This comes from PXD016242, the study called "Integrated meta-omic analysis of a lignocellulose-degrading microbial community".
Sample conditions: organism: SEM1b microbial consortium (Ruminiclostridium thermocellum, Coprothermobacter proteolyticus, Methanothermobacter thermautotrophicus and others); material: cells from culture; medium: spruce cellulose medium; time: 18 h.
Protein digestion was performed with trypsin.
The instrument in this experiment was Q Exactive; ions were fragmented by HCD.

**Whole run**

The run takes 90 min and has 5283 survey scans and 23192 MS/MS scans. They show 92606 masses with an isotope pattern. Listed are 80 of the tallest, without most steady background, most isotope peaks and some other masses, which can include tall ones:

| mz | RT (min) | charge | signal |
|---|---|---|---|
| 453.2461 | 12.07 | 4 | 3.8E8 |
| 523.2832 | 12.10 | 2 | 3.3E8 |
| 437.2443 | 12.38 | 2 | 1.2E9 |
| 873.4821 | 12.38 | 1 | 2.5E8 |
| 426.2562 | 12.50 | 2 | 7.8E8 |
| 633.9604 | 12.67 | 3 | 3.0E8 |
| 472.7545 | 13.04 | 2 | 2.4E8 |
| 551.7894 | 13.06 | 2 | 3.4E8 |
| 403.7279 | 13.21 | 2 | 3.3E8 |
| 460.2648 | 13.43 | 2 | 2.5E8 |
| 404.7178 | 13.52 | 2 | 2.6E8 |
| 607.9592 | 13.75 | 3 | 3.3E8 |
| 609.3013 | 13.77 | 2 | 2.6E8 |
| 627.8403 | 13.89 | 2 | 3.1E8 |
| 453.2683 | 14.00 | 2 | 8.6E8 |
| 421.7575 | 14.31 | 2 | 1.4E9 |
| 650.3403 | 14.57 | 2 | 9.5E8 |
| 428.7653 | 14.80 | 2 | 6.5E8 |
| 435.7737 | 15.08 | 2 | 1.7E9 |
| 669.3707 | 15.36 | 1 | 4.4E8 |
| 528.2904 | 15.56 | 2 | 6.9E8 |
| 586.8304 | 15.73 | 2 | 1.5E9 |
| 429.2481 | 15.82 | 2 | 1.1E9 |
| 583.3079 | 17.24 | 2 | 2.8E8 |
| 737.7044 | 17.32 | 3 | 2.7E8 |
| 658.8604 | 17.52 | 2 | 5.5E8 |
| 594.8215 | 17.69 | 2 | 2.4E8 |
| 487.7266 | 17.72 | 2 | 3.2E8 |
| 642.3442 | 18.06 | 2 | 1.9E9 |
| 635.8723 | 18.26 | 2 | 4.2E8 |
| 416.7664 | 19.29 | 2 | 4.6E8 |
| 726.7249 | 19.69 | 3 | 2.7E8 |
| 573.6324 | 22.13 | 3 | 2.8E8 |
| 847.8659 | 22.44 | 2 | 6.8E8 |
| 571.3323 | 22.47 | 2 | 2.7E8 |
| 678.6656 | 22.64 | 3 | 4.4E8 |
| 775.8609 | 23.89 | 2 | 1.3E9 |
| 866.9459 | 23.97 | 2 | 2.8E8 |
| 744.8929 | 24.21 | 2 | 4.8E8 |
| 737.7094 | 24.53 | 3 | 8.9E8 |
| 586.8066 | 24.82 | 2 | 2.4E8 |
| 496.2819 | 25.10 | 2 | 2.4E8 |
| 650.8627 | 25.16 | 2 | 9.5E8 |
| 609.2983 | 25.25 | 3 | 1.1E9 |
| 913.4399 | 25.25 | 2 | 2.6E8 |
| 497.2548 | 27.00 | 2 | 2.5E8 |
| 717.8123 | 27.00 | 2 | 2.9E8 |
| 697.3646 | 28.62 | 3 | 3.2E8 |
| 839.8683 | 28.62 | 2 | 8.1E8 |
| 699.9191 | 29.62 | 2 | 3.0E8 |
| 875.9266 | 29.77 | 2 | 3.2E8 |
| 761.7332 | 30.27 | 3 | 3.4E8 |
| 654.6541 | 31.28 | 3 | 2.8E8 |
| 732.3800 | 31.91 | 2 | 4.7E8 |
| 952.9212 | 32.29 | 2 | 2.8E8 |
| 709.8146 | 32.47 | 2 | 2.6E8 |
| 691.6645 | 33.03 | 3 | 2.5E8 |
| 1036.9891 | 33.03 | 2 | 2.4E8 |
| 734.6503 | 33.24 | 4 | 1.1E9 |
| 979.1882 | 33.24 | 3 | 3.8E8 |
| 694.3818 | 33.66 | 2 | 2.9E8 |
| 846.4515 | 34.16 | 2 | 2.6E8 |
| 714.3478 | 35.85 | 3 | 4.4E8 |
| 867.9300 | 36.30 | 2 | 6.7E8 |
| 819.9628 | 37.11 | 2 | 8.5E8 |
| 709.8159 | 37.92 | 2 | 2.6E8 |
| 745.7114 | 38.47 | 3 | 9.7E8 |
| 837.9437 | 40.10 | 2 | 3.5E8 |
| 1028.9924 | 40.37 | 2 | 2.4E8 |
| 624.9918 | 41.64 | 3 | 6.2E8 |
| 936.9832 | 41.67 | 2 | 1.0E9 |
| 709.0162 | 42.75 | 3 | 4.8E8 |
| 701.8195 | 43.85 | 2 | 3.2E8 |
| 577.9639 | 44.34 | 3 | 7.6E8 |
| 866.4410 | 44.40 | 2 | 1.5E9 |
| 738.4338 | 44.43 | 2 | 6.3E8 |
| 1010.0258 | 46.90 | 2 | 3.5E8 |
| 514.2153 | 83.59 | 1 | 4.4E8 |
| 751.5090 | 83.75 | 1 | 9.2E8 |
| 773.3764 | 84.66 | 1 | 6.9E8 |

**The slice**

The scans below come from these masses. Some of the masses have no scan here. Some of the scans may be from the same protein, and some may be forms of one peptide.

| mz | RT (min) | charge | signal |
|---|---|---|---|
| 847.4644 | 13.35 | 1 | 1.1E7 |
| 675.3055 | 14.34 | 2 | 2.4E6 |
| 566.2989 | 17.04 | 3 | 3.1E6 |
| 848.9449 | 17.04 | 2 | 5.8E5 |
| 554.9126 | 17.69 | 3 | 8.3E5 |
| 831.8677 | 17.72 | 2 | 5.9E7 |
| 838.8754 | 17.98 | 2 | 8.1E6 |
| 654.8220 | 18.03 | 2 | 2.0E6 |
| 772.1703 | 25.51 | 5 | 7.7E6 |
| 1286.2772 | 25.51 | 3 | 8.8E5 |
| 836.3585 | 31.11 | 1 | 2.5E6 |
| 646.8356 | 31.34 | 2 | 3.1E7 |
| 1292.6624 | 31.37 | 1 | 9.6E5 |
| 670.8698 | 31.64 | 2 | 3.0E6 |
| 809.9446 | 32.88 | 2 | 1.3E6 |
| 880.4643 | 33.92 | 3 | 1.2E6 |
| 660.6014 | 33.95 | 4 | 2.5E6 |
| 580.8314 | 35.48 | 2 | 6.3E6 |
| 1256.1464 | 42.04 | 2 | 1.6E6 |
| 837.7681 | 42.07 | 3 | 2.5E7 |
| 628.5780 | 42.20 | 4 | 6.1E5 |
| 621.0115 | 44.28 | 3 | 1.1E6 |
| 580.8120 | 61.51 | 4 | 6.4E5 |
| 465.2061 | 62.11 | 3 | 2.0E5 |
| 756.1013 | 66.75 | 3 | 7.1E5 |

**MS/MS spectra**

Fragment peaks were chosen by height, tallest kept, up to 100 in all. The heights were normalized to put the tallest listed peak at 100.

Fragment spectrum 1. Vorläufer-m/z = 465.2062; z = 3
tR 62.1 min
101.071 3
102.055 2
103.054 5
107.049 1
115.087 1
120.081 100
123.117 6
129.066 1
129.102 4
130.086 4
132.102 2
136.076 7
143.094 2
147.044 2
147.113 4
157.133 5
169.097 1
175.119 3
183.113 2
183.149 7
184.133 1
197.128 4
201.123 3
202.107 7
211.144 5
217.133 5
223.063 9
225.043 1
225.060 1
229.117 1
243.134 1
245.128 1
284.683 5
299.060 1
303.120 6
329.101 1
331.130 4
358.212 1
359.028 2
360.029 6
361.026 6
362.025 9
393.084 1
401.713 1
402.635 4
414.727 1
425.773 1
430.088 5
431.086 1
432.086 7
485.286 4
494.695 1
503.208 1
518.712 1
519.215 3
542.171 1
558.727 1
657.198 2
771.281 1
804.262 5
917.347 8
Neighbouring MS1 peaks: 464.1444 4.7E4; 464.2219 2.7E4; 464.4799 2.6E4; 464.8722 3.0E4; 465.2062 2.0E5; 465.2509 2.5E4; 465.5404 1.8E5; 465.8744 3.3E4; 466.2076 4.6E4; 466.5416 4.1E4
Labelled peaks: no assignments
Leading candidate: unidentified

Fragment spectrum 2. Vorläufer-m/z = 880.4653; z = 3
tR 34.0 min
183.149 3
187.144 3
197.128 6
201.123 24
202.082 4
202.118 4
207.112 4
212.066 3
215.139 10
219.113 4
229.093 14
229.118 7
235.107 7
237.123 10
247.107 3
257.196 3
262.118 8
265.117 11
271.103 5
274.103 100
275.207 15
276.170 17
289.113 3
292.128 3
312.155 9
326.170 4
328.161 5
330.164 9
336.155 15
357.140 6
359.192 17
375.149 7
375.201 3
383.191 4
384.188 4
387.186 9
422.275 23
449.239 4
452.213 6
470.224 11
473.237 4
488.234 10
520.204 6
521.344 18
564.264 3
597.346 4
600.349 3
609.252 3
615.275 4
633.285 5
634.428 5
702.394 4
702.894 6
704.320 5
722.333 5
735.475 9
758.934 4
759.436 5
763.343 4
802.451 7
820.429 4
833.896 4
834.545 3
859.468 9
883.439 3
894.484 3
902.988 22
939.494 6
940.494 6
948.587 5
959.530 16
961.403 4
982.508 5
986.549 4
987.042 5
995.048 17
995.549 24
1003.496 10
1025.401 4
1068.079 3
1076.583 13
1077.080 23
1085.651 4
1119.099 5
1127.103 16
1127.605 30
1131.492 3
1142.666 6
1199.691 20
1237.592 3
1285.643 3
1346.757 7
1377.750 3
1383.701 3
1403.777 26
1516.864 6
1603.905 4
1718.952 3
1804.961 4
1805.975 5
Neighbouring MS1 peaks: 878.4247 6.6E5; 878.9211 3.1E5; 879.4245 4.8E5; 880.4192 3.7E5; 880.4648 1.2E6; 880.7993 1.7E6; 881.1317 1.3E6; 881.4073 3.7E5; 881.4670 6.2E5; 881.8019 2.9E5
Labelled peaks: 275.207 -> y2; 422.275 -> y3; 521.344 -> y4; 634.428 -> y5; 735.475 -> y6; 834.545 -> y7; 948.587 -> y8; 1085.651 -> y9; 1142.666 -> y10; 1199.691 -> y11; 600.349 -> y11++; 1346.757 -> y12; 1403.777 -> y13; 702.394 -> y13++; 1516.864 -> y14; 758.934 -> y14++; 1603.905 -> y15; 802.451 -> y15++; 859.468 -> y16++; 1804.961 -> y17; 902.988 -> y17++; 959.530 -> y18++; 995.048 -> y19++; 1076.583 -> y20++; 1127.103 -> y21++; 274.103 -> b3; 387.186 -> b4; 488.234 -> b5; 722.333 -> b7; 257.196 -> y2-H2O; 470.224 -> b5-H2O; 633.285 -> b6-H2O; 704.320 -> b7-H2O; 359.192 -> a4; 187.144 -> int. IT-CO; 197.128 -> int. IT-H2O; 201.123 -> int. LS; 202.082 -> int. SN; 207.112 -> int. YA-CO; 215.139 -> int. IT; 229.118 -> int. DI; 235.107 -> int. YA; 237.123 -> int. TY-CO; 247.107 -> int. TY-H2O; 262.118 -> int. GFG; 265.117 -> int. TY; 271.103 -> int. SNS-H2O; 276.170 -> int. FK; 289.113 -> int. SNS; 312.155 -> int. DIT-H2O; 330.164 -> int. DIT; 336.155 -> int. TYA; 375.201 -> int. LGFG; 449.239 -> int. ITYA; 702.894 -> y13++ iso1; 759.436 -> y14++ iso1; 995.549 -> y19++ iso1; 1077.080 -> y20++ iso1; 1127.605 -> y21++ iso1; 1805.975 -> y17 iso1
Leading candidate: SADITYALSNSLGFGGHNVTIVFKK
How sure: confident
Alternatives: n/a
Source protein: 3-oxoacyl-[acyl-carrier-protein] synthase 2 (Cthe_0932, A3DDY7, Acetivibrio thermocellus)

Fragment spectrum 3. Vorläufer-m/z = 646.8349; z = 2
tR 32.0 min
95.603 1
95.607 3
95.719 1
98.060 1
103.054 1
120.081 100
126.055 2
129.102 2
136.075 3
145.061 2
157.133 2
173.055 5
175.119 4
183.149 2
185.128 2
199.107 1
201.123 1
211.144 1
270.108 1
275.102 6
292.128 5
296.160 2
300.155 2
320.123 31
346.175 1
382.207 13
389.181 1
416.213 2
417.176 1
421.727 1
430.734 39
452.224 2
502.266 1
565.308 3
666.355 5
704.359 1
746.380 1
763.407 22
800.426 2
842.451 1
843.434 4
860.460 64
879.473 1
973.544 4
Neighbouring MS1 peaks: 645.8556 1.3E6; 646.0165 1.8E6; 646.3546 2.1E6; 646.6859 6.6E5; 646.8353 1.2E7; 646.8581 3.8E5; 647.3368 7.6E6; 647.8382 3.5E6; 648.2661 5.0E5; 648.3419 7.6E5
Labelled peaks: 175.119 -> y1; 452.224 -> y3; 565.308 -> y4; 666.355 -> y5; 763.407 -> y6; 382.207 -> y6++; 860.460 -> y7; 430.734 -> y7++; 973.544 -> y8; 173.055 -> b2; 320.123 -> b3; 746.380 -> y6-NH3; 842.451 -> y7-H2O; 843.434 -> y7-NH3; 421.727 -> y7-H2O++; 145.061 -> a2; 292.128 -> a3; 183.149 -> int. LP-CO; 199.107 -> int. PT; 211.144 -> int. LP; 296.160 -> int. PPT; 120.081 -> immonium F; 136.075 -> immonium Y
Leading candidate: DGFLPPTINYR
How sure: confident
Alternatives: n/a
Source protein: 3-oxoacyl-[acyl-carrier-protein] synthase 2 (Cthe_0932, A3DDY7, Acetivibrio thermocellus)

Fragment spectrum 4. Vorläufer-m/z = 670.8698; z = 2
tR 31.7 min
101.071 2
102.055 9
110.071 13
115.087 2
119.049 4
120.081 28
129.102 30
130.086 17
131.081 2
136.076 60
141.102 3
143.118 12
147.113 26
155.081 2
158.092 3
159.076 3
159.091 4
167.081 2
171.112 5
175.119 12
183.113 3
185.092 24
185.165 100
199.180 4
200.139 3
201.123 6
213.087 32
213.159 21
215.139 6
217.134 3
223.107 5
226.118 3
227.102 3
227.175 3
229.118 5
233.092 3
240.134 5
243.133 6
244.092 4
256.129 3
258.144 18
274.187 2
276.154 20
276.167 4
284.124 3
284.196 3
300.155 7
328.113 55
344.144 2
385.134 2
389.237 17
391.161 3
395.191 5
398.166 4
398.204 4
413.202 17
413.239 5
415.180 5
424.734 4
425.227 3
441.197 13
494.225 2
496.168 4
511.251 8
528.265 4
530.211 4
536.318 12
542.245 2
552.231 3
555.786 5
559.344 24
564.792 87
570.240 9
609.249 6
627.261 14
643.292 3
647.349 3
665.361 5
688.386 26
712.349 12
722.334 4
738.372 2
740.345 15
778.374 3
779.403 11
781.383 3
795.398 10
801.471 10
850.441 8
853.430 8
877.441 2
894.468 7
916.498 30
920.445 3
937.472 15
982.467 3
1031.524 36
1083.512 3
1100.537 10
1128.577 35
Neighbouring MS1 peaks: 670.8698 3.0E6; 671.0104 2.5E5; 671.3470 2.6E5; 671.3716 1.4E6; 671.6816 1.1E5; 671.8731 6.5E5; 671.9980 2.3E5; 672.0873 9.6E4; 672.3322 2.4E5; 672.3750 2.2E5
Labelled peaks: 147.113 -> y1; 276.154 -> y2; 389.237 -> y3; 559.344 -> y5; 688.386 -> y6; 801.471 -> y7; 916.498 -> y8; 1031.524 -> y9; 1128.577 -> y10; 564.792 -> y10++; 213.159 -> b2; 129.102 -> y1-H2O; 130.086 -> y1-NH3; 258.144 -> y2-H2O; 555.786 -> y10-H2O++; 185.165 -> a2; 143.118 -> int. GI-CO; 171.112 -> int. GI; 185.092 -> int. PD-CO; 199.180 -> int. II-CO; 201.123 -> int. DI-CO; 213.087 -> int. PD; 215.139 -> int. IE-CO; 227.175 -> int. II; 229.118 -> int. DI; 243.133 -> int. IE; 284.196 -> int. GII; 300.155 -> int. IEG; 328.113 -> int. PDD; 344.144 -> int. DDI; 413.239 -> int. IEGI; 415.180 -> int. DIEG; 441.197 -> int. PDDI; 570.240 -> int. PDDIE; 627.261 -> int. PDDIEG; 102.055 -> immonium E
Leading candidate: LVPDDIEGIIEK
How sure: confident
Alternatives: n/a
Source protein: NADH-quinone oxidoreductase, E subunit (Cthe_0338, A3DC97, Acetivibrio thermocellus)

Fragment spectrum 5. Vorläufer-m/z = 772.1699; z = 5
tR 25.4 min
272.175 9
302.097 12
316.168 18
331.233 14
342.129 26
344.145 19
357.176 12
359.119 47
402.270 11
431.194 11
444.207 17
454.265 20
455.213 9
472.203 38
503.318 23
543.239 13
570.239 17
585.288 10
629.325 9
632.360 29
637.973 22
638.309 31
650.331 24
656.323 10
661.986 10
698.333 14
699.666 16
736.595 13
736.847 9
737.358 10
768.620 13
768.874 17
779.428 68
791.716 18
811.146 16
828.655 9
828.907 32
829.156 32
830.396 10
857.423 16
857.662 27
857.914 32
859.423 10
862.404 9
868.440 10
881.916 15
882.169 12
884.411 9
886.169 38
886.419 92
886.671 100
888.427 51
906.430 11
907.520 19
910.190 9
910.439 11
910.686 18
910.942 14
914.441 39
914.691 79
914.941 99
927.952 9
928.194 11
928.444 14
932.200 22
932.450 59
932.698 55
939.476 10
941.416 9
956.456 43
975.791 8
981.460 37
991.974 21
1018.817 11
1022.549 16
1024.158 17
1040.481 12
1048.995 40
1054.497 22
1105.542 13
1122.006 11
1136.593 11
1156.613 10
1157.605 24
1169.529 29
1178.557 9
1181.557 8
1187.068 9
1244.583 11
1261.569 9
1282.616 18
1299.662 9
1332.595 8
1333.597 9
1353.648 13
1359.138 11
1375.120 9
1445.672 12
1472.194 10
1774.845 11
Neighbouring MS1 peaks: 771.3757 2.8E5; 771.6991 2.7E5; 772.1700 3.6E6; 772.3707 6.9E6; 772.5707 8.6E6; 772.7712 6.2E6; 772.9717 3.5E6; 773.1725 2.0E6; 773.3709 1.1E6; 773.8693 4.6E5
Labelled peaks: 331.233 -> y3; 402.270 -> y4; 503.318 -> y5; 632.360 -> y6; 779.428 -> y7; 907.520 -> y8; 454.265 -> y8++; 1022.549 -> y9; 1136.593 -> y10; 1299.662 -> y11; 650.331 -> y11++; 859.423 -> y15++; 1774.845 -> y16; 956.456 -> y17++; 637.973 -> y17+++; 991.974 -> y18++; 1048.995 -> y19++; 699.666 -> y19+++; 1105.542 -> y20++; 737.358 -> y20+++; 1187.068 -> y21++; 791.716 -> y21+++; 1244.583 -> y22++; 981.460 -> y26+++; 1024.158 -> y27+++; 316.168 -> b3; 431.194 -> b4; 1040.481 -> y19-NH3++; 1178.557 -> y21-NH3++; 302.097 -> int. DDA; 342.129 -> int. PED; 344.145 -> int. IDD; 357.176 -> int. DAGI; 359.119 -> int. DDAG; 455.213 -> int. PEDI; 570.239 -> int. PEDID; 638.309 -> y17+++ iso1
Leading candidate: MAIDDAGIKPEDIDYINAHGTSTEYNDKFETAAIK
How sure: confident
Alternatives: n/a
Source protein: 3-oxoacyl-[acyl-carrier-protein] synthase 2 (Cthe_0932, A3DDY7, Acetivibrio thermocellus)

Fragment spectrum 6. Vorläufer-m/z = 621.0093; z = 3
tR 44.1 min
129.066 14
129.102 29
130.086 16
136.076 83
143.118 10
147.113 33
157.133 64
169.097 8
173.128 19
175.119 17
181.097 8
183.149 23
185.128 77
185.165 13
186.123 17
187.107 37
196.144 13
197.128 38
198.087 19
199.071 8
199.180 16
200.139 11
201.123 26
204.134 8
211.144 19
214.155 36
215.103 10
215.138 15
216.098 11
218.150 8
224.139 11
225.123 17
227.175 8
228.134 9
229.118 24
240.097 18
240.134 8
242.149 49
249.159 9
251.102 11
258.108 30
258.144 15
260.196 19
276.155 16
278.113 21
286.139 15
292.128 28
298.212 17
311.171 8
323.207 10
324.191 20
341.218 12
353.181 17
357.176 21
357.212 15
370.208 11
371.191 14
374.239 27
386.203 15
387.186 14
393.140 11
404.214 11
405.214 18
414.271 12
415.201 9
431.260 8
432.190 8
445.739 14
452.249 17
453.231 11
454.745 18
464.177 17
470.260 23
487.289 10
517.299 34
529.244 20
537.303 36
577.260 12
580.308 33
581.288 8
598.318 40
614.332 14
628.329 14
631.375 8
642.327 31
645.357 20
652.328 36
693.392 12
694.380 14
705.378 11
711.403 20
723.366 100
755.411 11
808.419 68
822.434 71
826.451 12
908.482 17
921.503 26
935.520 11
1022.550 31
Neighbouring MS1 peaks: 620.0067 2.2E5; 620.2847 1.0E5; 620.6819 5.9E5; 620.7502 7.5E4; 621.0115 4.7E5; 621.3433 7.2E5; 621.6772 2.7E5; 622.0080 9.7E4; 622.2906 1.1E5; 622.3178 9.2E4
Labelled peaks: 147.113 -> y1; 260.196 -> y2; 374.239 -> y3; 537.303 -> y4; 652.328 -> y5; 723.366 -> y6; 822.434 -> y7; 935.520 -> y8; 1022.550 -> y9; 242.149 -> b2; 341.218 -> b3; 470.260 -> b4; 598.318 -> b5; 711.403 -> b6; 129.102 -> y1-H2O; 130.086 -> y1-NH3; 357.212 -> y3-NH3; 353.181 -> y6-H2O++; 224.139 -> b2-H2O; 225.123 -> b2-NH3; 323.207 -> b3-H2O; 324.191 -> b3-NH3; 452.249 -> b4-H2O; 453.231 -> b4-NH3; 580.308 -> b5-H2O; 581.288 -> b5-NH3; 693.392 -> b6-H2O; 694.380 -> b6-NH3; 908.482 -> b8-H2O; 214.155 -> a2; 173.128 -> int. SL-CO; 198.087 -> int. QS-H2O; 200.139 -> int. NL-CO; 201.123 -> int. SL; 216.098 -> int. QS; 228.134 -> int. NL; 229.118 -> int. VE; 240.097 -> int. EQ-H2O; 258.108 -> int. EQ; 278.113 -> int. YN; 286.139 -> int. VAD; 357.176 -> int. VEQ; 370.208 -> int. QLQ; 371.191 -> int. EQL; 393.140 -> int. DYN; 464.177 -> int. ADYN; 136.076 -> immonium Y
Leading candidate: QIVEQLQSLVADYNLK
How sure: confident
Alternatives: n/a
Source protein: (2Fe-2S) ferredoxin domain-containing protein (Cthe_0425, A3DCI4, Acetivibrio thermocellus)

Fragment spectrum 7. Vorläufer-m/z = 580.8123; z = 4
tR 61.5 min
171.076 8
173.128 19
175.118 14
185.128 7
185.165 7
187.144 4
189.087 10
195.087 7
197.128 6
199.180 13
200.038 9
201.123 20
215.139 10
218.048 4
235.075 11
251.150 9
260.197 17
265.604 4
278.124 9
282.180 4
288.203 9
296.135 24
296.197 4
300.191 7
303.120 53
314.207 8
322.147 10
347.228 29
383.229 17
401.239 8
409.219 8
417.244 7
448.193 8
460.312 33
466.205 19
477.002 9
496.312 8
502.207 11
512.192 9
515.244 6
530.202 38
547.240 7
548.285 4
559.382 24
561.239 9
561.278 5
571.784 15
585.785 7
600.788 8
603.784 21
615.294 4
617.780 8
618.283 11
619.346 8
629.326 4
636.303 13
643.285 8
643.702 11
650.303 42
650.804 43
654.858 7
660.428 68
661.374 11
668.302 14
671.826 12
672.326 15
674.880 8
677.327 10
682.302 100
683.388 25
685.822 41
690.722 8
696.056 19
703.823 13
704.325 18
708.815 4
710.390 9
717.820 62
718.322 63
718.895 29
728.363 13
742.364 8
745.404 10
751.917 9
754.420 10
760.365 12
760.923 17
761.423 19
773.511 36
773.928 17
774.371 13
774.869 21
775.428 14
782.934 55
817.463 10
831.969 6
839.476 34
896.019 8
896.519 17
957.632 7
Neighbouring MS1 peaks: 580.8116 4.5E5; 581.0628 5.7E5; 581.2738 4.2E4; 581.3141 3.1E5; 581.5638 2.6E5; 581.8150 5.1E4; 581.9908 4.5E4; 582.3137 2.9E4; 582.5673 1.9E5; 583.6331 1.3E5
Labelled peaks: no assignments
Leading candidate: none found

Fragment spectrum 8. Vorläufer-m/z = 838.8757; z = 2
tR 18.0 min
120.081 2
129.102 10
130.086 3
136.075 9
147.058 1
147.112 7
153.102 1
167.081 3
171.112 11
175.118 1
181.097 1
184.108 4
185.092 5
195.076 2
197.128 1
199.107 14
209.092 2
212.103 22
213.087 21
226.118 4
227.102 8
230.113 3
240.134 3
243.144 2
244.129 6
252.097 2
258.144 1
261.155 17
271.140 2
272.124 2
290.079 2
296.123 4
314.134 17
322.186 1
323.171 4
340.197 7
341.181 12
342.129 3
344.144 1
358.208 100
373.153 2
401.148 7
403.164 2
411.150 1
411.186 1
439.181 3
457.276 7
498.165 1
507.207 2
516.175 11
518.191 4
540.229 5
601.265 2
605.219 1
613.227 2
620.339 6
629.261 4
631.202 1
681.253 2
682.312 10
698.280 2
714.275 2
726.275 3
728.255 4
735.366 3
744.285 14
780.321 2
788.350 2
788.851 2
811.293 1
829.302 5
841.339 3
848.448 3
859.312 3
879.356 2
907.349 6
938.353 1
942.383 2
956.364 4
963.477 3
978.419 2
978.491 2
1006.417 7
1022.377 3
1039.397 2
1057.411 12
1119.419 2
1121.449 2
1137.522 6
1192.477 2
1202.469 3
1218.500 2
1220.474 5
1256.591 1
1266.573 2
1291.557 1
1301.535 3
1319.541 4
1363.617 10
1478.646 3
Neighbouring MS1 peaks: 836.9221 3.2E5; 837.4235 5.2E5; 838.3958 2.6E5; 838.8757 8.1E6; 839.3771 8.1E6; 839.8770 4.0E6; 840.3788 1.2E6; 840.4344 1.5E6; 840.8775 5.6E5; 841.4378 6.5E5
Labelled peaks: 147.112 -> y1; 261.155 -> y2; 358.208 -> y3; 457.276 -> y4; 620.339 -> y5; 735.366 -> y6; 848.448 -> y7; 963.477 -> y8; 1137.522 -> y9; 1266.573 -> y10; 1363.617 -> y11; 682.312 -> y11++; 1478.646 -> y12; 788.350 -> y13++; 199.107 -> b2; 314.134 -> b3; 411.186 -> b4; 540.229 -> b5; 714.275 -> b6; 829.302 -> b7; 942.383 -> b8; 1057.411 -> b9; 1220.474 -> b10; 1319.541 -> b11; 129.102 -> y1-H2O; 130.086 -> y1-NH3; 243.144 -> y2-H2O; 244.129 -> y2-NH3; 340.197 -> y3-H2O; 341.181 -> y3-NH3; 181.097 -> b2-H2O; 296.123 -> b3-H2O; 811.293 -> b7-H2O; 1039.397 -> b9-H2O; 1202.469 -> b10-H2O; 1301.535 -> b11-H2O; 171.112 -> a2; 1192.477 -> a10; 1291.557 -> a11; 184.108 -> int. PN-CO; 185.092 -> int. PD-CO; 197.128 -> int. VP; 209.092 -> int. PE-H2O; 212.103 -> int. PN; 213.087 -> int. PD; 227.102 -> int. PE; 290.079 -> int. C[Propionamide]D; 342.129 -> int. DPE; 344.144 -> int. DLD; 401.148 -> int. PEC[Propionamide]; 403.164 -> int. C[Propionamide]DL; 439.181 -> int. PDPE; 507.207 -> int. DLDY; 516.175 -> int. DPEC[Propionamide]; 518.191 -> int. C[Propionamide]DLD; 613.227 -> int. PDPEC[Propionamide]; 629.261 -> int. PEC[Propionamide]DL; 728.255 -> int. PDPEC[Propionamide]D; 744.285 -> int. PEC[Propionamide]DLD; 136.075 -> immonium Y; 788.851 -> y13++ iso1
Leading candidate: TPDPEC[Propionamide]DLDYVPNK
How sure: fairly confident
Alternatives: n/a
Source protein: 3-oxoacyl-[acyl-carrier-protein] synthase 2 (Cthe_0932, A3DDY7, Acetivibrio thermocellus)

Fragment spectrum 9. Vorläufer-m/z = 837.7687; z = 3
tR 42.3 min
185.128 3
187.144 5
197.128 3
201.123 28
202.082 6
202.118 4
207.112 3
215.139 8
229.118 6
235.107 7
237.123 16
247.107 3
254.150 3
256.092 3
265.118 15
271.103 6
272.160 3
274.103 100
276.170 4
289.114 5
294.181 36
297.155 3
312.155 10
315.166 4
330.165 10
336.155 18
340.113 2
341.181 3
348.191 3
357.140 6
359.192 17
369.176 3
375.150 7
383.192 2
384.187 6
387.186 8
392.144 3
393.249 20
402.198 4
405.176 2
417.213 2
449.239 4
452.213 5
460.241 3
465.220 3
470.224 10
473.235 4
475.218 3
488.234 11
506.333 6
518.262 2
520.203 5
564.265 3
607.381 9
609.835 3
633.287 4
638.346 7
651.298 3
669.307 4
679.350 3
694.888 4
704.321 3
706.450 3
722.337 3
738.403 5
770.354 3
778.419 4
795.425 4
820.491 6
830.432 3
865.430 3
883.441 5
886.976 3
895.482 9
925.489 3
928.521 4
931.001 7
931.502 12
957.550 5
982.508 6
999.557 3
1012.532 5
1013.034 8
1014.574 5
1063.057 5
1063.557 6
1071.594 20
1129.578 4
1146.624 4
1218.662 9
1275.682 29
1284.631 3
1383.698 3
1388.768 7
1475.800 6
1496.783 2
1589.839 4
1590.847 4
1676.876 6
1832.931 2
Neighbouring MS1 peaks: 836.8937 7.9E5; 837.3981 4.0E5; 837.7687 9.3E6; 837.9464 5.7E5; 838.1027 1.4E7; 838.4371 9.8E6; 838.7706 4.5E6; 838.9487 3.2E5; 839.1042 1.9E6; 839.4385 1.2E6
Compared with scan 2, the neutral mass is about 128.09 Da lighter. Shared peaks include scan 2's b3, b4, b5 and b7. Shifted by that mass: that scan's y3 to 294.181 (y2 here), y4 to 393.249 (y3 here), y5 to 506.333 (y4 here), y6 to 607.381 (y5 here), y7 to 706.450 (y6 here).
Labelled peaks: 294.181 -> y2; 393.249 -> y3; 197.128 -> y3++; 506.333 -> y4; 607.381 -> y5; 706.450 -> y6; 820.491 -> y7; 957.550 -> y8; 1014.574 -> y9; 1071.594 -> y10; 1218.662 -> y11; 609.835 -> y11++; 1275.682 -> y12; 638.346 -> y12++; 1388.768 -> y13; 694.888 -> y13++; 1475.800 -> y14; 738.403 -> y14++; 1589.839 -> y15; 795.425 -> y15++; 1676.876 -> y16; 895.482 -> y17++; 931.001 -> y18++; 1012.532 -> y19++; 1063.057 -> y20++; 274.103 -> b3; 387.186 -> b4; 488.234 -> b5; 651.298 -> b6; 722.337 -> b7; 276.170 -> y2-H2O; 830.432 -> y16-NH3++; 886.976 -> y17-NH3++; 256.092 -> b3-H2O; 369.176 -> b4-H2O; 470.224 -> b5-H2O; 633.287 -> b6-H2O; 704.321 -> b7-H2O; 359.192 -> a4; 460.241 -> a5; 185.128 -> int. AL; 187.144 -> int. IT-CO; 201.123 -> int. LS; 202.082 -> int. SN; 207.112 -> int. YA-CO; 215.139 -> int. IT; 229.118 -> int. DI; 235.107 -> int. YA; 237.123 -> int. TY-CO; 247.107 -> int. TY-H2O; 254.150 -> int. ALS-H2O; 265.118 -> int. TY; 271.103 -> int. SNS-H2O; 272.160 -> int. ALS; 289.114 -> int. SNS; 297.155 -> int. LSN-H2O; 312.155 -> int. DIT-H2O; 315.166 -> int. LSN; 330.165 -> int. DIT; 336.155 -> int. TYA; 348.191 -> int. YAL; 402.198 -> int. LSNS; 449.239 -> int. ITYA; 931.502 -> y18++ iso1; 1013.034 -> y19++ iso1; 1063.557 -> y20++ iso1; 1590.847 -> y15 iso1
Leading candidate: SADITYALSNSLGFGGHNVTIVFK
How sure: confident
Alternatives: n/a
Source protein: 3-oxoacyl-[acyl-carrier-protein] synthase 2 (Cthe_0932, A3DDY7, Acetivibrio thermocellus)

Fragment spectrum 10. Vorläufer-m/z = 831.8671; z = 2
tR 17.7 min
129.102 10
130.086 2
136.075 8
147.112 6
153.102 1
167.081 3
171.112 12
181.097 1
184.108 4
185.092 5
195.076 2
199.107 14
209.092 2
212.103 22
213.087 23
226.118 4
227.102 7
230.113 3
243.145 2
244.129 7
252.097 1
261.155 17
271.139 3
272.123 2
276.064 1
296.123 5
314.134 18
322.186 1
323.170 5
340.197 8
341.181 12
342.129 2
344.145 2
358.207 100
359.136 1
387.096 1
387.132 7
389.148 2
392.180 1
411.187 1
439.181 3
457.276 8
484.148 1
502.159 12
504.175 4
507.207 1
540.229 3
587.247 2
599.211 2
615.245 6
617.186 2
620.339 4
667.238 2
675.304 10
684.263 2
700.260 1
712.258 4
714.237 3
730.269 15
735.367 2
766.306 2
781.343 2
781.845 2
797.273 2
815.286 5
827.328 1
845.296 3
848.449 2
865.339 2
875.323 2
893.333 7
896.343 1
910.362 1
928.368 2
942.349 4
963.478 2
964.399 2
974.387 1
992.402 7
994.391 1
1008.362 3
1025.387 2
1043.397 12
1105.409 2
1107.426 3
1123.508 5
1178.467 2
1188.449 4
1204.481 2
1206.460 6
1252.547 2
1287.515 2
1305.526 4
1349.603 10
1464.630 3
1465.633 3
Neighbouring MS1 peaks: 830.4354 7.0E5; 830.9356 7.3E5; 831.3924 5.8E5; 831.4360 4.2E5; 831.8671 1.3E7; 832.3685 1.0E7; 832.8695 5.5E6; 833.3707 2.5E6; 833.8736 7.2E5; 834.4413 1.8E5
Against scan 8, the neutral mass is about 14.02 Da lighter. The peaks in common include scan 8's y1, y2, y3, y4, y5, y6, y7 and y8. Moved by the same mass: that scan's b6 to 700.260, b7 to 815.286, b8 to 928.368, b9 to 1043.397, b10 to 1206.460.
Labelled peaks: 147.112 -> y1; 261.155 -> y2; 358.207 -> y3; 457.276 -> y4; 620.339 -> y5; 735.367 -> y6; 848.449 -> y7; 963.478 -> y8; 1123.508 -> y9; 1252.547 -> y10; 1349.603 -> y11; 675.304 -> y11++; 1464.630 -> y12; 781.343 -> y13++; 199.107 -> b2; 314.134 -> b3; 411.187 -> b4; 540.229 -> b5; 700.260 -> b6; 815.286 -> b7; 928.368 -> b8; 1043.397 -> b9; 1206.460 -> b10; 1305.526 -> b11; 129.102 -> y1-H2O; 130.086 -> y1-NH3; 243.145 -> y2-H2O; 244.129 -> y2-NH3; 340.197 -> y3-H2O; 341.181 -> y3-NH3; 181.097 -> b2-H2O; 296.123 -> b3-H2O; 797.273 -> b7-H2O; 910.362 -> b8-H2O; 1025.387 -> b9-H2O; 1188.449 -> b10-H2O; 1287.515 -> b11-H2O; 171.112 -> a2; 1178.467 -> a10; 184.108 -> int. PN-CO; 185.092 -> int. PD-CO; 209.092 -> int. PE-H2O; 212.103 -> int. PN; 213.087 -> int. PD; 227.102 -> int. PE; 276.064 -> int. C[Carbamidomethyl]D; 342.129 -> int. DPE; 344.145 -> int. DLD; 387.132 -> int. PEC[Carbamidomethyl]; 389.148 -> int. C[Carbamidomethyl]DL; 392.180 -> int. LDY; 439.181 -> int. PDPE; 502.159 -> int. DPEC[Carbamidomethyl]; 504.175 -> int. C[Carbamidomethyl]DLD; 507.207 -> int. DLDY; 599.211 -> int. PDPEC[Carbamidomethyl]; 615.245 -> int. PEC[Carbamidomethyl]DL; 714.237 -> int. PDPEC[Carbamidomethyl]D; 730.269 -> int. PEC[Carbamidomethyl]DLD; 136.075 -> immonium Y; 781.845 -> y13++ iso1; 1465.633 -> y12 iso1
Leading candidate: TPDPEC[Carbamidomethyl]DLDYVPNK
How sure: confident
Alternatives: n/a
Source protein: 3-oxoacyl-[acyl-carrier-protein] synthase 2 (Cthe_0932, A3DDY7, Acetivibrio thermocellus)

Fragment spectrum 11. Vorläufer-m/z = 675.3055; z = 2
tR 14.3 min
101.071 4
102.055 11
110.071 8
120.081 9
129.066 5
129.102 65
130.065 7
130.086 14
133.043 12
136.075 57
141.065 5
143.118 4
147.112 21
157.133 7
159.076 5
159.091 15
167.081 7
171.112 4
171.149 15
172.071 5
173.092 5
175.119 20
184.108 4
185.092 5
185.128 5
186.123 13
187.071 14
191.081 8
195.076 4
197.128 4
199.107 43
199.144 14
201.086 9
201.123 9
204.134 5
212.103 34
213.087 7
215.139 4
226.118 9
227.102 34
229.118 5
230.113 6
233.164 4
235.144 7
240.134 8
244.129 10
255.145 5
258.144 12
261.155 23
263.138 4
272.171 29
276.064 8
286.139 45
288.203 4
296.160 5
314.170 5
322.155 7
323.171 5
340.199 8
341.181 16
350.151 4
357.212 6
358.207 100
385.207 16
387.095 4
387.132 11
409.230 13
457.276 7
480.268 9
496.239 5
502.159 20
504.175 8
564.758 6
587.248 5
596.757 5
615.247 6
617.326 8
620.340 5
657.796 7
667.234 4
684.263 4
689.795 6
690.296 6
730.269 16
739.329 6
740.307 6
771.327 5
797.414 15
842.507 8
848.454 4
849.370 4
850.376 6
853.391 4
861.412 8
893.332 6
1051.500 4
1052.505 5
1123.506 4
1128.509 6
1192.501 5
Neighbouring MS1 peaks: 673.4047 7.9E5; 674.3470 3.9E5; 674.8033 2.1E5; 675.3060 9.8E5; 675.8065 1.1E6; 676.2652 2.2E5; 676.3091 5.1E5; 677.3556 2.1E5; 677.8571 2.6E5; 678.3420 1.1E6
Compared with scan 10, the neutral mass is about 313.12 Da lighter. Recurring here: that scan's y1, y2, y3, y4, y5, y7 and y9. Moved by the same mass: that scan's b5 to 227.102 (b2 here), b6 to 387.132 (b3 here), b7 to 502.159 (b4 here), b8 to 615.247 (b5 here), b9 to 730.269 (b6 here).
Labelled peaks: 147.112 -> y1; 261.155 -> y2; 358.207 -> y3; 457.276 -> y4; 620.340 -> y5; 848.454 -> y7; 1123.506 -> y9; 227.102 -> b2; 387.132 -> b3; 502.159 -> b4; 615.247 -> b5; 730.269 -> b6; 893.332 -> b7; 129.102 -> y1-H2O; 130.086 -> y1-NH3; 244.129 -> y2-NH3; 340.199 -> y3-H2O; 341.181 -> y3-NH3; 199.107 -> a2; 587.248 -> a5; 504.175 -> int. C[Carbamidomethyl]DLD; 102.055 -> immonium E; 133.043 -> immonium C(cam); 136.075 -> immonium Y
Leading candidate: PEC[Carbamidomethyl]DLDYVPNK
How sure: confident
Alternatives: n/a
Source protein: 3-oxoacyl-[acyl-carrier-protein] synthase 2 (Cthe_0932, A3DDY7, Acetivibrio thermocellus)

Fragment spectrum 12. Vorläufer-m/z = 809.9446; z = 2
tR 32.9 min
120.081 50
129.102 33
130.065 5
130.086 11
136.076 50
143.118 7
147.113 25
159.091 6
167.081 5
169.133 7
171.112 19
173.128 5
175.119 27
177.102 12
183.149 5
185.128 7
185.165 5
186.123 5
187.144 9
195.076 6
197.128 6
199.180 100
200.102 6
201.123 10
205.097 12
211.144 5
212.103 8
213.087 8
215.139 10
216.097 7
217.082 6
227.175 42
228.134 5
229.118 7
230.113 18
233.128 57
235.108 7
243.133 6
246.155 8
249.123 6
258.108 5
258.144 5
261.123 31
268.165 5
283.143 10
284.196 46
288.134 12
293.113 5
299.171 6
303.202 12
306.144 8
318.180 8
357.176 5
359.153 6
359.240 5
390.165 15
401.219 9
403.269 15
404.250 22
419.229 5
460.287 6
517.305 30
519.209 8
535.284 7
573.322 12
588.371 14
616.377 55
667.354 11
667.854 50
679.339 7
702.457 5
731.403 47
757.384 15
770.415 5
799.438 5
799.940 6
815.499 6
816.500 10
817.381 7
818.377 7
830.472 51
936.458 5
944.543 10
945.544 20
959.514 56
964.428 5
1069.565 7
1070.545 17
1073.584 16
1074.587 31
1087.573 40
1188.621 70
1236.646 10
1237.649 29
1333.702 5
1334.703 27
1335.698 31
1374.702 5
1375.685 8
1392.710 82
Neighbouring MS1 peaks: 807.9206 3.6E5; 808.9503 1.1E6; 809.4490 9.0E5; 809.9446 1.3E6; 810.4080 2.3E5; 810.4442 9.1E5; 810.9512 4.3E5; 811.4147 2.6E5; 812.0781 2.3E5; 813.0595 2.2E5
Labelled peaks: 175.119 -> y1; 246.155 -> y2; 359.240 -> y3; 460.287 -> y4; 517.305 -> y5; 616.377 -> y6; 731.403 -> y7; 830.472 -> y8; 959.514 -> y9; 1087.573 -> y10; 1188.621 -> y11; 1335.698 -> y12; 1392.710 -> y13; 227.175 -> b2; 284.196 -> b3; 1069.565 -> y10-H2O; 1070.545 -> y10-NH3; 535.284 -> y10-H2O++; 1374.702 -> y13-H2O; 1375.685 -> y13-NH3; 199.180 -> a2; 143.118 -> int. IG-CO; 171.112 -> int. IG; 177.102 -> int. GF-CO; 185.128 -> int. LA; 187.144 -> int. TL-CO; 197.128 -> int. TL-H2O; 201.123 -> int. EV-CO; 205.097 -> int. GF; 212.103 -> int. TQ-H2O; 215.139 -> int. TL; 229.118 -> int. EV; 230.113 -> int. TQ; 249.123 -> int. FT; 258.108 -> int. QE; 258.144 -> int. VGT; 288.134 -> int. GFT-H2O; 306.144 -> int. GFT; 318.180 -> int. IGF; 357.176 -> int. QEV; 359.153 -> int. TQE; 419.229 -> int. IGFT; 120.081 -> immonium F
Leading candidate: IIGFTQEVDVGTLAR
How sure: confident
Alternatives: n/a
Source protein: L-seryl-tRNA(Sec) selenium transferase (selA, B5Y751, Coprothermobacter proteolyticus)

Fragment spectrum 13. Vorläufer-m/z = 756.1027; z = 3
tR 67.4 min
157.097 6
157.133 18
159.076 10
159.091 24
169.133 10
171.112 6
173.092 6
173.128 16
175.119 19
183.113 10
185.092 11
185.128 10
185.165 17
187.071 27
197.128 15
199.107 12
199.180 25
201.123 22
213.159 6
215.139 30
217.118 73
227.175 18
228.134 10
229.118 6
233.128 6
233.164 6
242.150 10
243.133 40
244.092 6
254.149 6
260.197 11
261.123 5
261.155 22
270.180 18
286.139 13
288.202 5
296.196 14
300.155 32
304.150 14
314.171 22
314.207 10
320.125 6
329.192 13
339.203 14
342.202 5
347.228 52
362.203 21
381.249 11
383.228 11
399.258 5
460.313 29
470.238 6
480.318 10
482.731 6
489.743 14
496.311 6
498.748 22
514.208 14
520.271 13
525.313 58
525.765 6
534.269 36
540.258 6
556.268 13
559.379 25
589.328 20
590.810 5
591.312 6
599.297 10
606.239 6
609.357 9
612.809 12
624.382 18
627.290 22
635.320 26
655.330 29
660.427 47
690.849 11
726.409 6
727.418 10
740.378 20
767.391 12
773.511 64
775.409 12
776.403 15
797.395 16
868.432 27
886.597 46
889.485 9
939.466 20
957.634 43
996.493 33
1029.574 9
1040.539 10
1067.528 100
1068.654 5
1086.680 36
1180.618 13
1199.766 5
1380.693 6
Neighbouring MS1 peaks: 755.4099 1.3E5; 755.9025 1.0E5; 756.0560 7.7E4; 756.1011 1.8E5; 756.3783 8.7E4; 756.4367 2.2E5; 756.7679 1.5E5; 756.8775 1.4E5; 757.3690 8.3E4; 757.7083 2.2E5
Labelled peaks: 260.197 -> y2; 347.228 -> y3; 460.313 -> y4; 559.379 -> y5; 660.427 -> y6; 773.511 -> y7; 886.597 -> y8; 957.634 -> y9; 1086.680 -> y10; 1199.766 -> y11; 320.125 -> b3; 514.208 -> b5; 627.290 -> b6; 740.378 -> b7; 797.395 -> b8; 868.432 -> b9; 939.466 -> b10; 470.238 -> b10++; 996.493 -> b11; 498.748 -> b11++; 1067.528 -> b12; 534.269 -> b12++; 1180.618 -> b13; 590.810 -> b13++; 655.330 -> b14++; 1380.693 -> b15; 690.849 -> b15++; 1068.654 -> y10-H2O; 489.743 -> b11-H2O++; 599.297 -> a6; 157.133 -> int. AI-CO; 159.076 -> int. TG; 171.112 -> int. LG; 173.128 -> int. TV-CO; 183.113 -> int. TV-H2O; 185.128 -> int. AI; 185.165 -> int. VL-CO; 197.128 -> int. IT-H2O; 199.180 -> int. LL-CO; 201.123 -> int. TV; 213.159 -> int. VL; 215.139 -> int. IT; 227.175 -> int. LL; 242.150 -> int. LGA; 243.133 -> int. IE; 296.196 -> int. ITV-H2O; 314.171 -> int. AIE; 314.207 -> int. ITV; 399.258 -> int. AIIT; 591.312 -> b13++ iso1
Leading candidate: SMTGHLLGAAGAIEAIITVLSIK
How sure: confident
Alternatives: n/a
Source protein: 3-oxoacyl-[acyl-carrier-protein] synthase 2 (Cthe_0932, A3DDY7, Acetivibrio thermocellus)

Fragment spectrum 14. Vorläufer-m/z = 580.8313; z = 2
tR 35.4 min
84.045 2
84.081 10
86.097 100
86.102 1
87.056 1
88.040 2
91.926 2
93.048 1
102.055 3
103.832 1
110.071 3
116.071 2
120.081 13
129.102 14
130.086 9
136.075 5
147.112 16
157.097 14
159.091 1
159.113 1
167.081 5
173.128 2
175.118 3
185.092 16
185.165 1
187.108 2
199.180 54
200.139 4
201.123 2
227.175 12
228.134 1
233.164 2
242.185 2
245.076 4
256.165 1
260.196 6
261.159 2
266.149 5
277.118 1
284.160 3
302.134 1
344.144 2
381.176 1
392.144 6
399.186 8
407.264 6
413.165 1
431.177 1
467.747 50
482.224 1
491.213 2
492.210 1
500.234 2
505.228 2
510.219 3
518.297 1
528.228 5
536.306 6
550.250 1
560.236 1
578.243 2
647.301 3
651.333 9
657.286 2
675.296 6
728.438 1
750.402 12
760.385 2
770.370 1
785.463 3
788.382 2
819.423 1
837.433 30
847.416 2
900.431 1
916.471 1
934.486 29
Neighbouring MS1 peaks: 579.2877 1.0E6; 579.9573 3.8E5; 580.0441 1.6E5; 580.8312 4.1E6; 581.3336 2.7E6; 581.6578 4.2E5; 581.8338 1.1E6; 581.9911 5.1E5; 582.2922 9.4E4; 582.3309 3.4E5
Labelled peaks: 147.112 -> y1; 260.196 -> y2; 407.264 -> y3; 536.306 -> y4; 651.333 -> y5; 750.402 -> y6; 837.433 -> y7; 934.486 -> y8; 467.747 -> y8++; 227.175 -> b2; 129.102 -> y1-H2O; 130.086 -> y1-NH3; 242.185 -> y2-H2O; 518.297 -> y4-H2O; 819.423 -> y7-H2O; 916.471 -> y8-H2O; 199.180 -> a2; 157.097 -> int. PS-CO; 159.113 -> int. SV-CO; 167.081 -> int. PS-H2O; 185.092 -> int. PS; 187.108 -> int. SV; 233.164 -> int. FL-CO; 245.076 -> int. DE; 261.159 -> int. FL; 266.149 -> int. PSV-H2O; 277.118 -> int. EF; 284.160 -> int. PSV; 302.134 -> int. SVD; 344.144 -> int. VDE; 392.144 -> int. DEF; 399.186 -> int. PSVD; 431.177 -> int. SVDE; 491.213 -> int. VDEF; 505.228 -> int. DEFL; 528.228 -> int. PSVDE; 675.296 -> int. PSVDEF; 84.045 -> immonium E-H2O; 84.081 -> immonium K-NH3; 86.097 -> immonium L/I; 88.040 -> immonium D; 102.055 -> immonium E; 120.081 -> immonium F
Leading candidate: LLPSVDEFLK
How sure: confident
Alternatives: n/a
Source protein: L-seryl-tRNA(Sec) selenium transferase (selA, B5Y751, Coprothermobacter proteolyticus)

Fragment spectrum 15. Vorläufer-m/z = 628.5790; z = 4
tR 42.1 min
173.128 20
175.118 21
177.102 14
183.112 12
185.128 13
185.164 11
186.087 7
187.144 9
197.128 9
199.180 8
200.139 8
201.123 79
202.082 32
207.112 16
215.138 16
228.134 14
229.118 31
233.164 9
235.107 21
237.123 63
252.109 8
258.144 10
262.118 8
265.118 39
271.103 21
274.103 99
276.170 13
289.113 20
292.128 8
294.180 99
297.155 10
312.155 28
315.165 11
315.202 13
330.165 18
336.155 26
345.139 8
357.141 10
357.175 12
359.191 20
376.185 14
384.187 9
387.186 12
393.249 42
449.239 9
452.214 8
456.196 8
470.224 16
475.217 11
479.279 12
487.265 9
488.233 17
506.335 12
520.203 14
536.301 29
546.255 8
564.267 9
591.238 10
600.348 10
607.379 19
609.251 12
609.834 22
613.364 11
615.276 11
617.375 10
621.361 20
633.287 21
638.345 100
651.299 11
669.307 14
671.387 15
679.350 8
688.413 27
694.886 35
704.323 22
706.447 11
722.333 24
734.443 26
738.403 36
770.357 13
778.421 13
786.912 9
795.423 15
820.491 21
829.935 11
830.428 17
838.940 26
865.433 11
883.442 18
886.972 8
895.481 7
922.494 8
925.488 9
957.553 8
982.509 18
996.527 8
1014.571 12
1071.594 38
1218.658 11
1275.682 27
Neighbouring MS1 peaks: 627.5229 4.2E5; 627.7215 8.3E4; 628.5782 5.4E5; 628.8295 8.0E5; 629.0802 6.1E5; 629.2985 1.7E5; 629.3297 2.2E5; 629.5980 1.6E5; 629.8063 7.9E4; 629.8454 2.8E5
The same neutral mass as scan 9, at another charge and at about the same time. The peaks in common include that scan's y11, y11++, y12, y12++, y13++, y14++, y15++ and y17++.
Labelled peaks: 294.180 -> y2; 393.249 -> y3; 197.128 -> y3++; 506.335 -> y4; 607.379 -> y5; 706.447 -> y6; 820.491 -> y7; 957.553 -> y8; 479.279 -> y8++; 1014.571 -> y9; 1071.594 -> y10; 536.301 -> y10++; 1218.658 -> y11; 609.834 -> y11++; 1275.682 -> y12; 638.345 -> y12++; 694.886 -> y13++; 738.403 -> y14++; 795.423 -> y15++; 838.940 -> y16++; 895.481 -> y17++; 274.103 -> b3; 387.186 -> b4; 488.233 -> b5; 651.299 -> b6; 722.333 -> b7; 276.170 -> y2-H2O; 786.912 -> y15-NH3++; 829.935 -> y16-H2O++; 830.428 -> y16-NH3++; 886.972 -> y17-NH3++; 922.494 -> y18-NH3++; 470.224 -> b5-H2O; 633.287 -> b6-H2O; 704.323 -> b7-H2O; 359.191 -> a4; 173.128 -> int. LS-CO; 183.112 -> int. LS-H2O; 185.128 -> int. AL; 187.144 -> int. IT-CO; 201.123 -> int. LS; 202.082 -> int. SN; 207.112 -> int. YA-CO; 215.138 -> int. IT; 229.118 -> int. DI; 235.107 -> int. YA; 237.123 -> int. TY-CO; 252.109 -> int. HN; 258.144 -> int. SLG; 262.118 -> int. GFG; 265.118 -> int. TY; 271.103 -> int. SNS-H2O; 289.113 -> int. SNS; 297.155 -> int. LSN-H2O; 312.155 -> int. DIT-H2O; 315.165 -> int. LSN; 330.165 -> int. DIT; 336.155 -> int. TYA; 449.239 -> int. ITYA
Leading candidate: SADITYALSNSLGFGGHNVTIVFK
How sure: confident
Alternatives: n/a
Source protein: 3-oxoacyl-[acyl-carrier-protein] synthase 2 (Cthe_0932, A3DDY7, Acetivibrio thermocellus)

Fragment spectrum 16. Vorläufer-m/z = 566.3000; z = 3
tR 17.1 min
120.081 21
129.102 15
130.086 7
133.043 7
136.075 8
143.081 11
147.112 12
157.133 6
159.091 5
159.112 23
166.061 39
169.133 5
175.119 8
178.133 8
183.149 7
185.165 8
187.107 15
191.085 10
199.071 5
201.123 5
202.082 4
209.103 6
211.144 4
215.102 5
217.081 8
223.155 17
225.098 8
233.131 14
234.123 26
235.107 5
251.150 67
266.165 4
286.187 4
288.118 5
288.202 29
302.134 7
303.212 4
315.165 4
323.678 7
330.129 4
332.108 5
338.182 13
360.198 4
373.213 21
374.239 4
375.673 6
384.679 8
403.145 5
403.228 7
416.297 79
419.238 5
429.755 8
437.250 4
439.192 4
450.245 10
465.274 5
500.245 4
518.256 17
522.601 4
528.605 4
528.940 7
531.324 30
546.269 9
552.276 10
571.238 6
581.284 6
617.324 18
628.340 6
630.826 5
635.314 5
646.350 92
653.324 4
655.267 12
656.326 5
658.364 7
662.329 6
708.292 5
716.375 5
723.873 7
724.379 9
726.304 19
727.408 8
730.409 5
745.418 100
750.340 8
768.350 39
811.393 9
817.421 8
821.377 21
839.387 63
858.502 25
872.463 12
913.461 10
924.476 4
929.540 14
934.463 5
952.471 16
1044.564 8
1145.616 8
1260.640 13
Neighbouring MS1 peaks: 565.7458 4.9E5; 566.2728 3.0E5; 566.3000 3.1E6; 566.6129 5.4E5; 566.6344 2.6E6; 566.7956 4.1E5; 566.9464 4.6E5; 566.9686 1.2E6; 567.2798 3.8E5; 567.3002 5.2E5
Labelled peaks: 147.112 -> y1; 303.212 -> y2; 416.297 -> y3; 531.324 -> y4; 266.165 -> y4++; 646.350 -> y5; 323.678 -> y5++; 745.418 -> y6; 373.213 -> y6++; 858.502 -> y7; 429.755 -> y7++; 929.540 -> y8; 465.274 -> y8++; 1044.564 -> y9; 1145.616 -> y10; 1260.640 -> y11; 630.826 -> y11++; 723.873 -> y13++; 528.605 -> y14+++; 251.150 -> b2; 338.182 -> b3; 437.250 -> b4; 552.276 -> b5; 653.324 -> b6; 768.350 -> b7; 384.679 -> b7++; 839.387 -> b8; 952.471 -> b9; 129.102 -> y1-H2O; 130.086 -> y1-NH3; 286.187 -> y2-NH3; 628.340 -> y5-H2O; 315.165 -> y5-NH3++; 727.408 -> y6-H2O; 419.238 -> b4-H2O; 635.314 -> b6-H2O; 750.340 -> b7-H2O; 375.673 -> b7-H2O++; 821.377 -> b8-H2O; 934.463 -> b9-H2O; 223.155 -> a2; 811.393 -> a8; 924.476 -> a9; 159.112 -> int. SV-CO; 187.107 -> int. SV; 199.071 -> int. DT-H2O; 215.102 -> int. VD; 217.081 -> int. DT; 225.098 -> int. HS; 288.118 -> int. TDA; 302.134 -> int. SVD; 330.129 -> int. VDD; 332.108 -> int. DTD; 403.145 -> int. DTDA; 439.192 -> int. HSVD; 500.245 -> int. DDLR; 528.940 -> y14+++ iso1; 724.379 -> y13++ iso1
Leading candidate: IHSVDTDALVDDLRK
How sure: confident
Alternatives: n/a
Source protein: L-seryl-tRNA(Sec) selenium transferase (selA, B5Y751, Coprothermobacter proteolyticus)
Looks chimeric with: HALQMC[Carbamidomethyl]AEVFHNLK/3 at m/z 566.61, with 209.103 -> b2; 374.239 -> y3; 450.245 -> b4; 581.284 -> b5; 658.364 -> y5

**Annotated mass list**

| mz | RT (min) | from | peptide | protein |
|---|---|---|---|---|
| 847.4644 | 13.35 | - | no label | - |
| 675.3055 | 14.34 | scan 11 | PEC[Carbamidomethyl]DLDYVPNK | 3-oxoacyl-[acyl-carrier-protein] synthase 2 (A3DDY7) |
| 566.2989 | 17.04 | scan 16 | IHSVDTDALVDDLRK | selA |
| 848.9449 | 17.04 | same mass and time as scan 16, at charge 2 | IHSVDTDALVDDLRK | selA |
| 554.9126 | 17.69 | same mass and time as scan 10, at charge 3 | TPDPEC[Carbamidomethyl]DLDYVPNK | 3-oxoacyl-[acyl-carrier-protein] synthase 2 (A3DDY7) |
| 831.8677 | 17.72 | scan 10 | TPDPEC[Carbamidomethyl]DLDYVPNK | 3-oxoacyl-[acyl-carrier-protein] synthase 2 (A3DDY7) |
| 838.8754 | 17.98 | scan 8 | TPDPEC[Propionamide]DLDYVPNK | 3-oxoacyl-[acyl-carrier-protein] synthase 2 (A3DDY7) |
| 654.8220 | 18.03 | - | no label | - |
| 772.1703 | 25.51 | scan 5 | MAIDDAGIKPEDIDYINAHGTSTEYNDKFETAAIK | 3-oxoacyl-[acyl-carrier-protein] synthase 2 (A3DDY7) |
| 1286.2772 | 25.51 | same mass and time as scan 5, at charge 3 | MAIDDAGIKPEDIDYINAHGTSTEYNDKFETAAIK | 3-oxoacyl-[acyl-carrier-protein] synthase 2 (A3DDY7) |
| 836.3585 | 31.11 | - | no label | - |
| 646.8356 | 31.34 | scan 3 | DGFLPPTINYR | 3-oxoacyl-[acyl-carrier-protein] synthase 2 (A3DDY7) |
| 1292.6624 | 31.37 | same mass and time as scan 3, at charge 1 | DGFLPPTINYR | 3-oxoacyl-[acyl-carrier-protein] synthase 2 (A3DDY7) |
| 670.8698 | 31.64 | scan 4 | LVPDDIEGIIEK | NADH-quinone oxidoreductase, E subunit (A3DC97) |
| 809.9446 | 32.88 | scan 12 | IIGFTQEVDVGTLAR | selA |
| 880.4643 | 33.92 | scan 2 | SADITYALSNSLGFGGHNVTIVFKK | 3-oxoacyl-[acyl-carrier-protein] synthase 2 (A3DDY7) |
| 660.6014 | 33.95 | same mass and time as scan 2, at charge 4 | SADITYALSNSLGFGGHNVTIVFKK | 3-oxoacyl-[acyl-carrier-protein] synthase 2 (A3DDY7) |
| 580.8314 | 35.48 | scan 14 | LLPSVDEFLK | selA |
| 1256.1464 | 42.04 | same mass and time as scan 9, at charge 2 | SADITYALSNSLGFGGHNVTIVFK | 3-oxoacyl-[acyl-carrier-protein] synthase 2 (A3DDY7) |
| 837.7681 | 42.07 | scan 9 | SADITYALSNSLGFGGHNVTIVFK | 3-oxoacyl-[acyl-carrier-protein] synthase 2 (A3DDY7) |
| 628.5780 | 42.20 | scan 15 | SADITYALSNSLGFGGHNVTIVFK | 3-oxoacyl-[acyl-carrier-protein] synthase 2 (A3DDY7) |
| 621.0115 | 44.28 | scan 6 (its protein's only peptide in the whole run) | QIVEQLQSLVADYNLK | (2Fe-2S) ferredoxin domain-containing protein (A3DCI4) (rests on one peptide) |
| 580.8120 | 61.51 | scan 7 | no label | - |
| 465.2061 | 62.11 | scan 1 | no label | - |
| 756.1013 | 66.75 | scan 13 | SMTGHLLGAAGAIEAIITVLSIK | 3-oxoacyl-[acyl-carrier-protein] synthase 2 (A3DDY7) |

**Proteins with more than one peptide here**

- Scans 2, 3, 5, 8, 9, 10, 11, 13 and 15: 7 peptides of 3-oxoacyl-[acyl-carrier-protein] synthase 2 (Cthe_0932, A3DDY7, Acetivibrio thermocellus). These scans cover residues 284-318, 335-382 and 385-409 of its 411 residues.
- Scans 12, 14 and 16: 3 peptides of L-seryl-tRNA(Sec) selenium transferase (selA, B5Y751, Coprothermobacter proteolyticus). These scans cover residues 16-25, 61-75 and 237-251 of its 469 residues.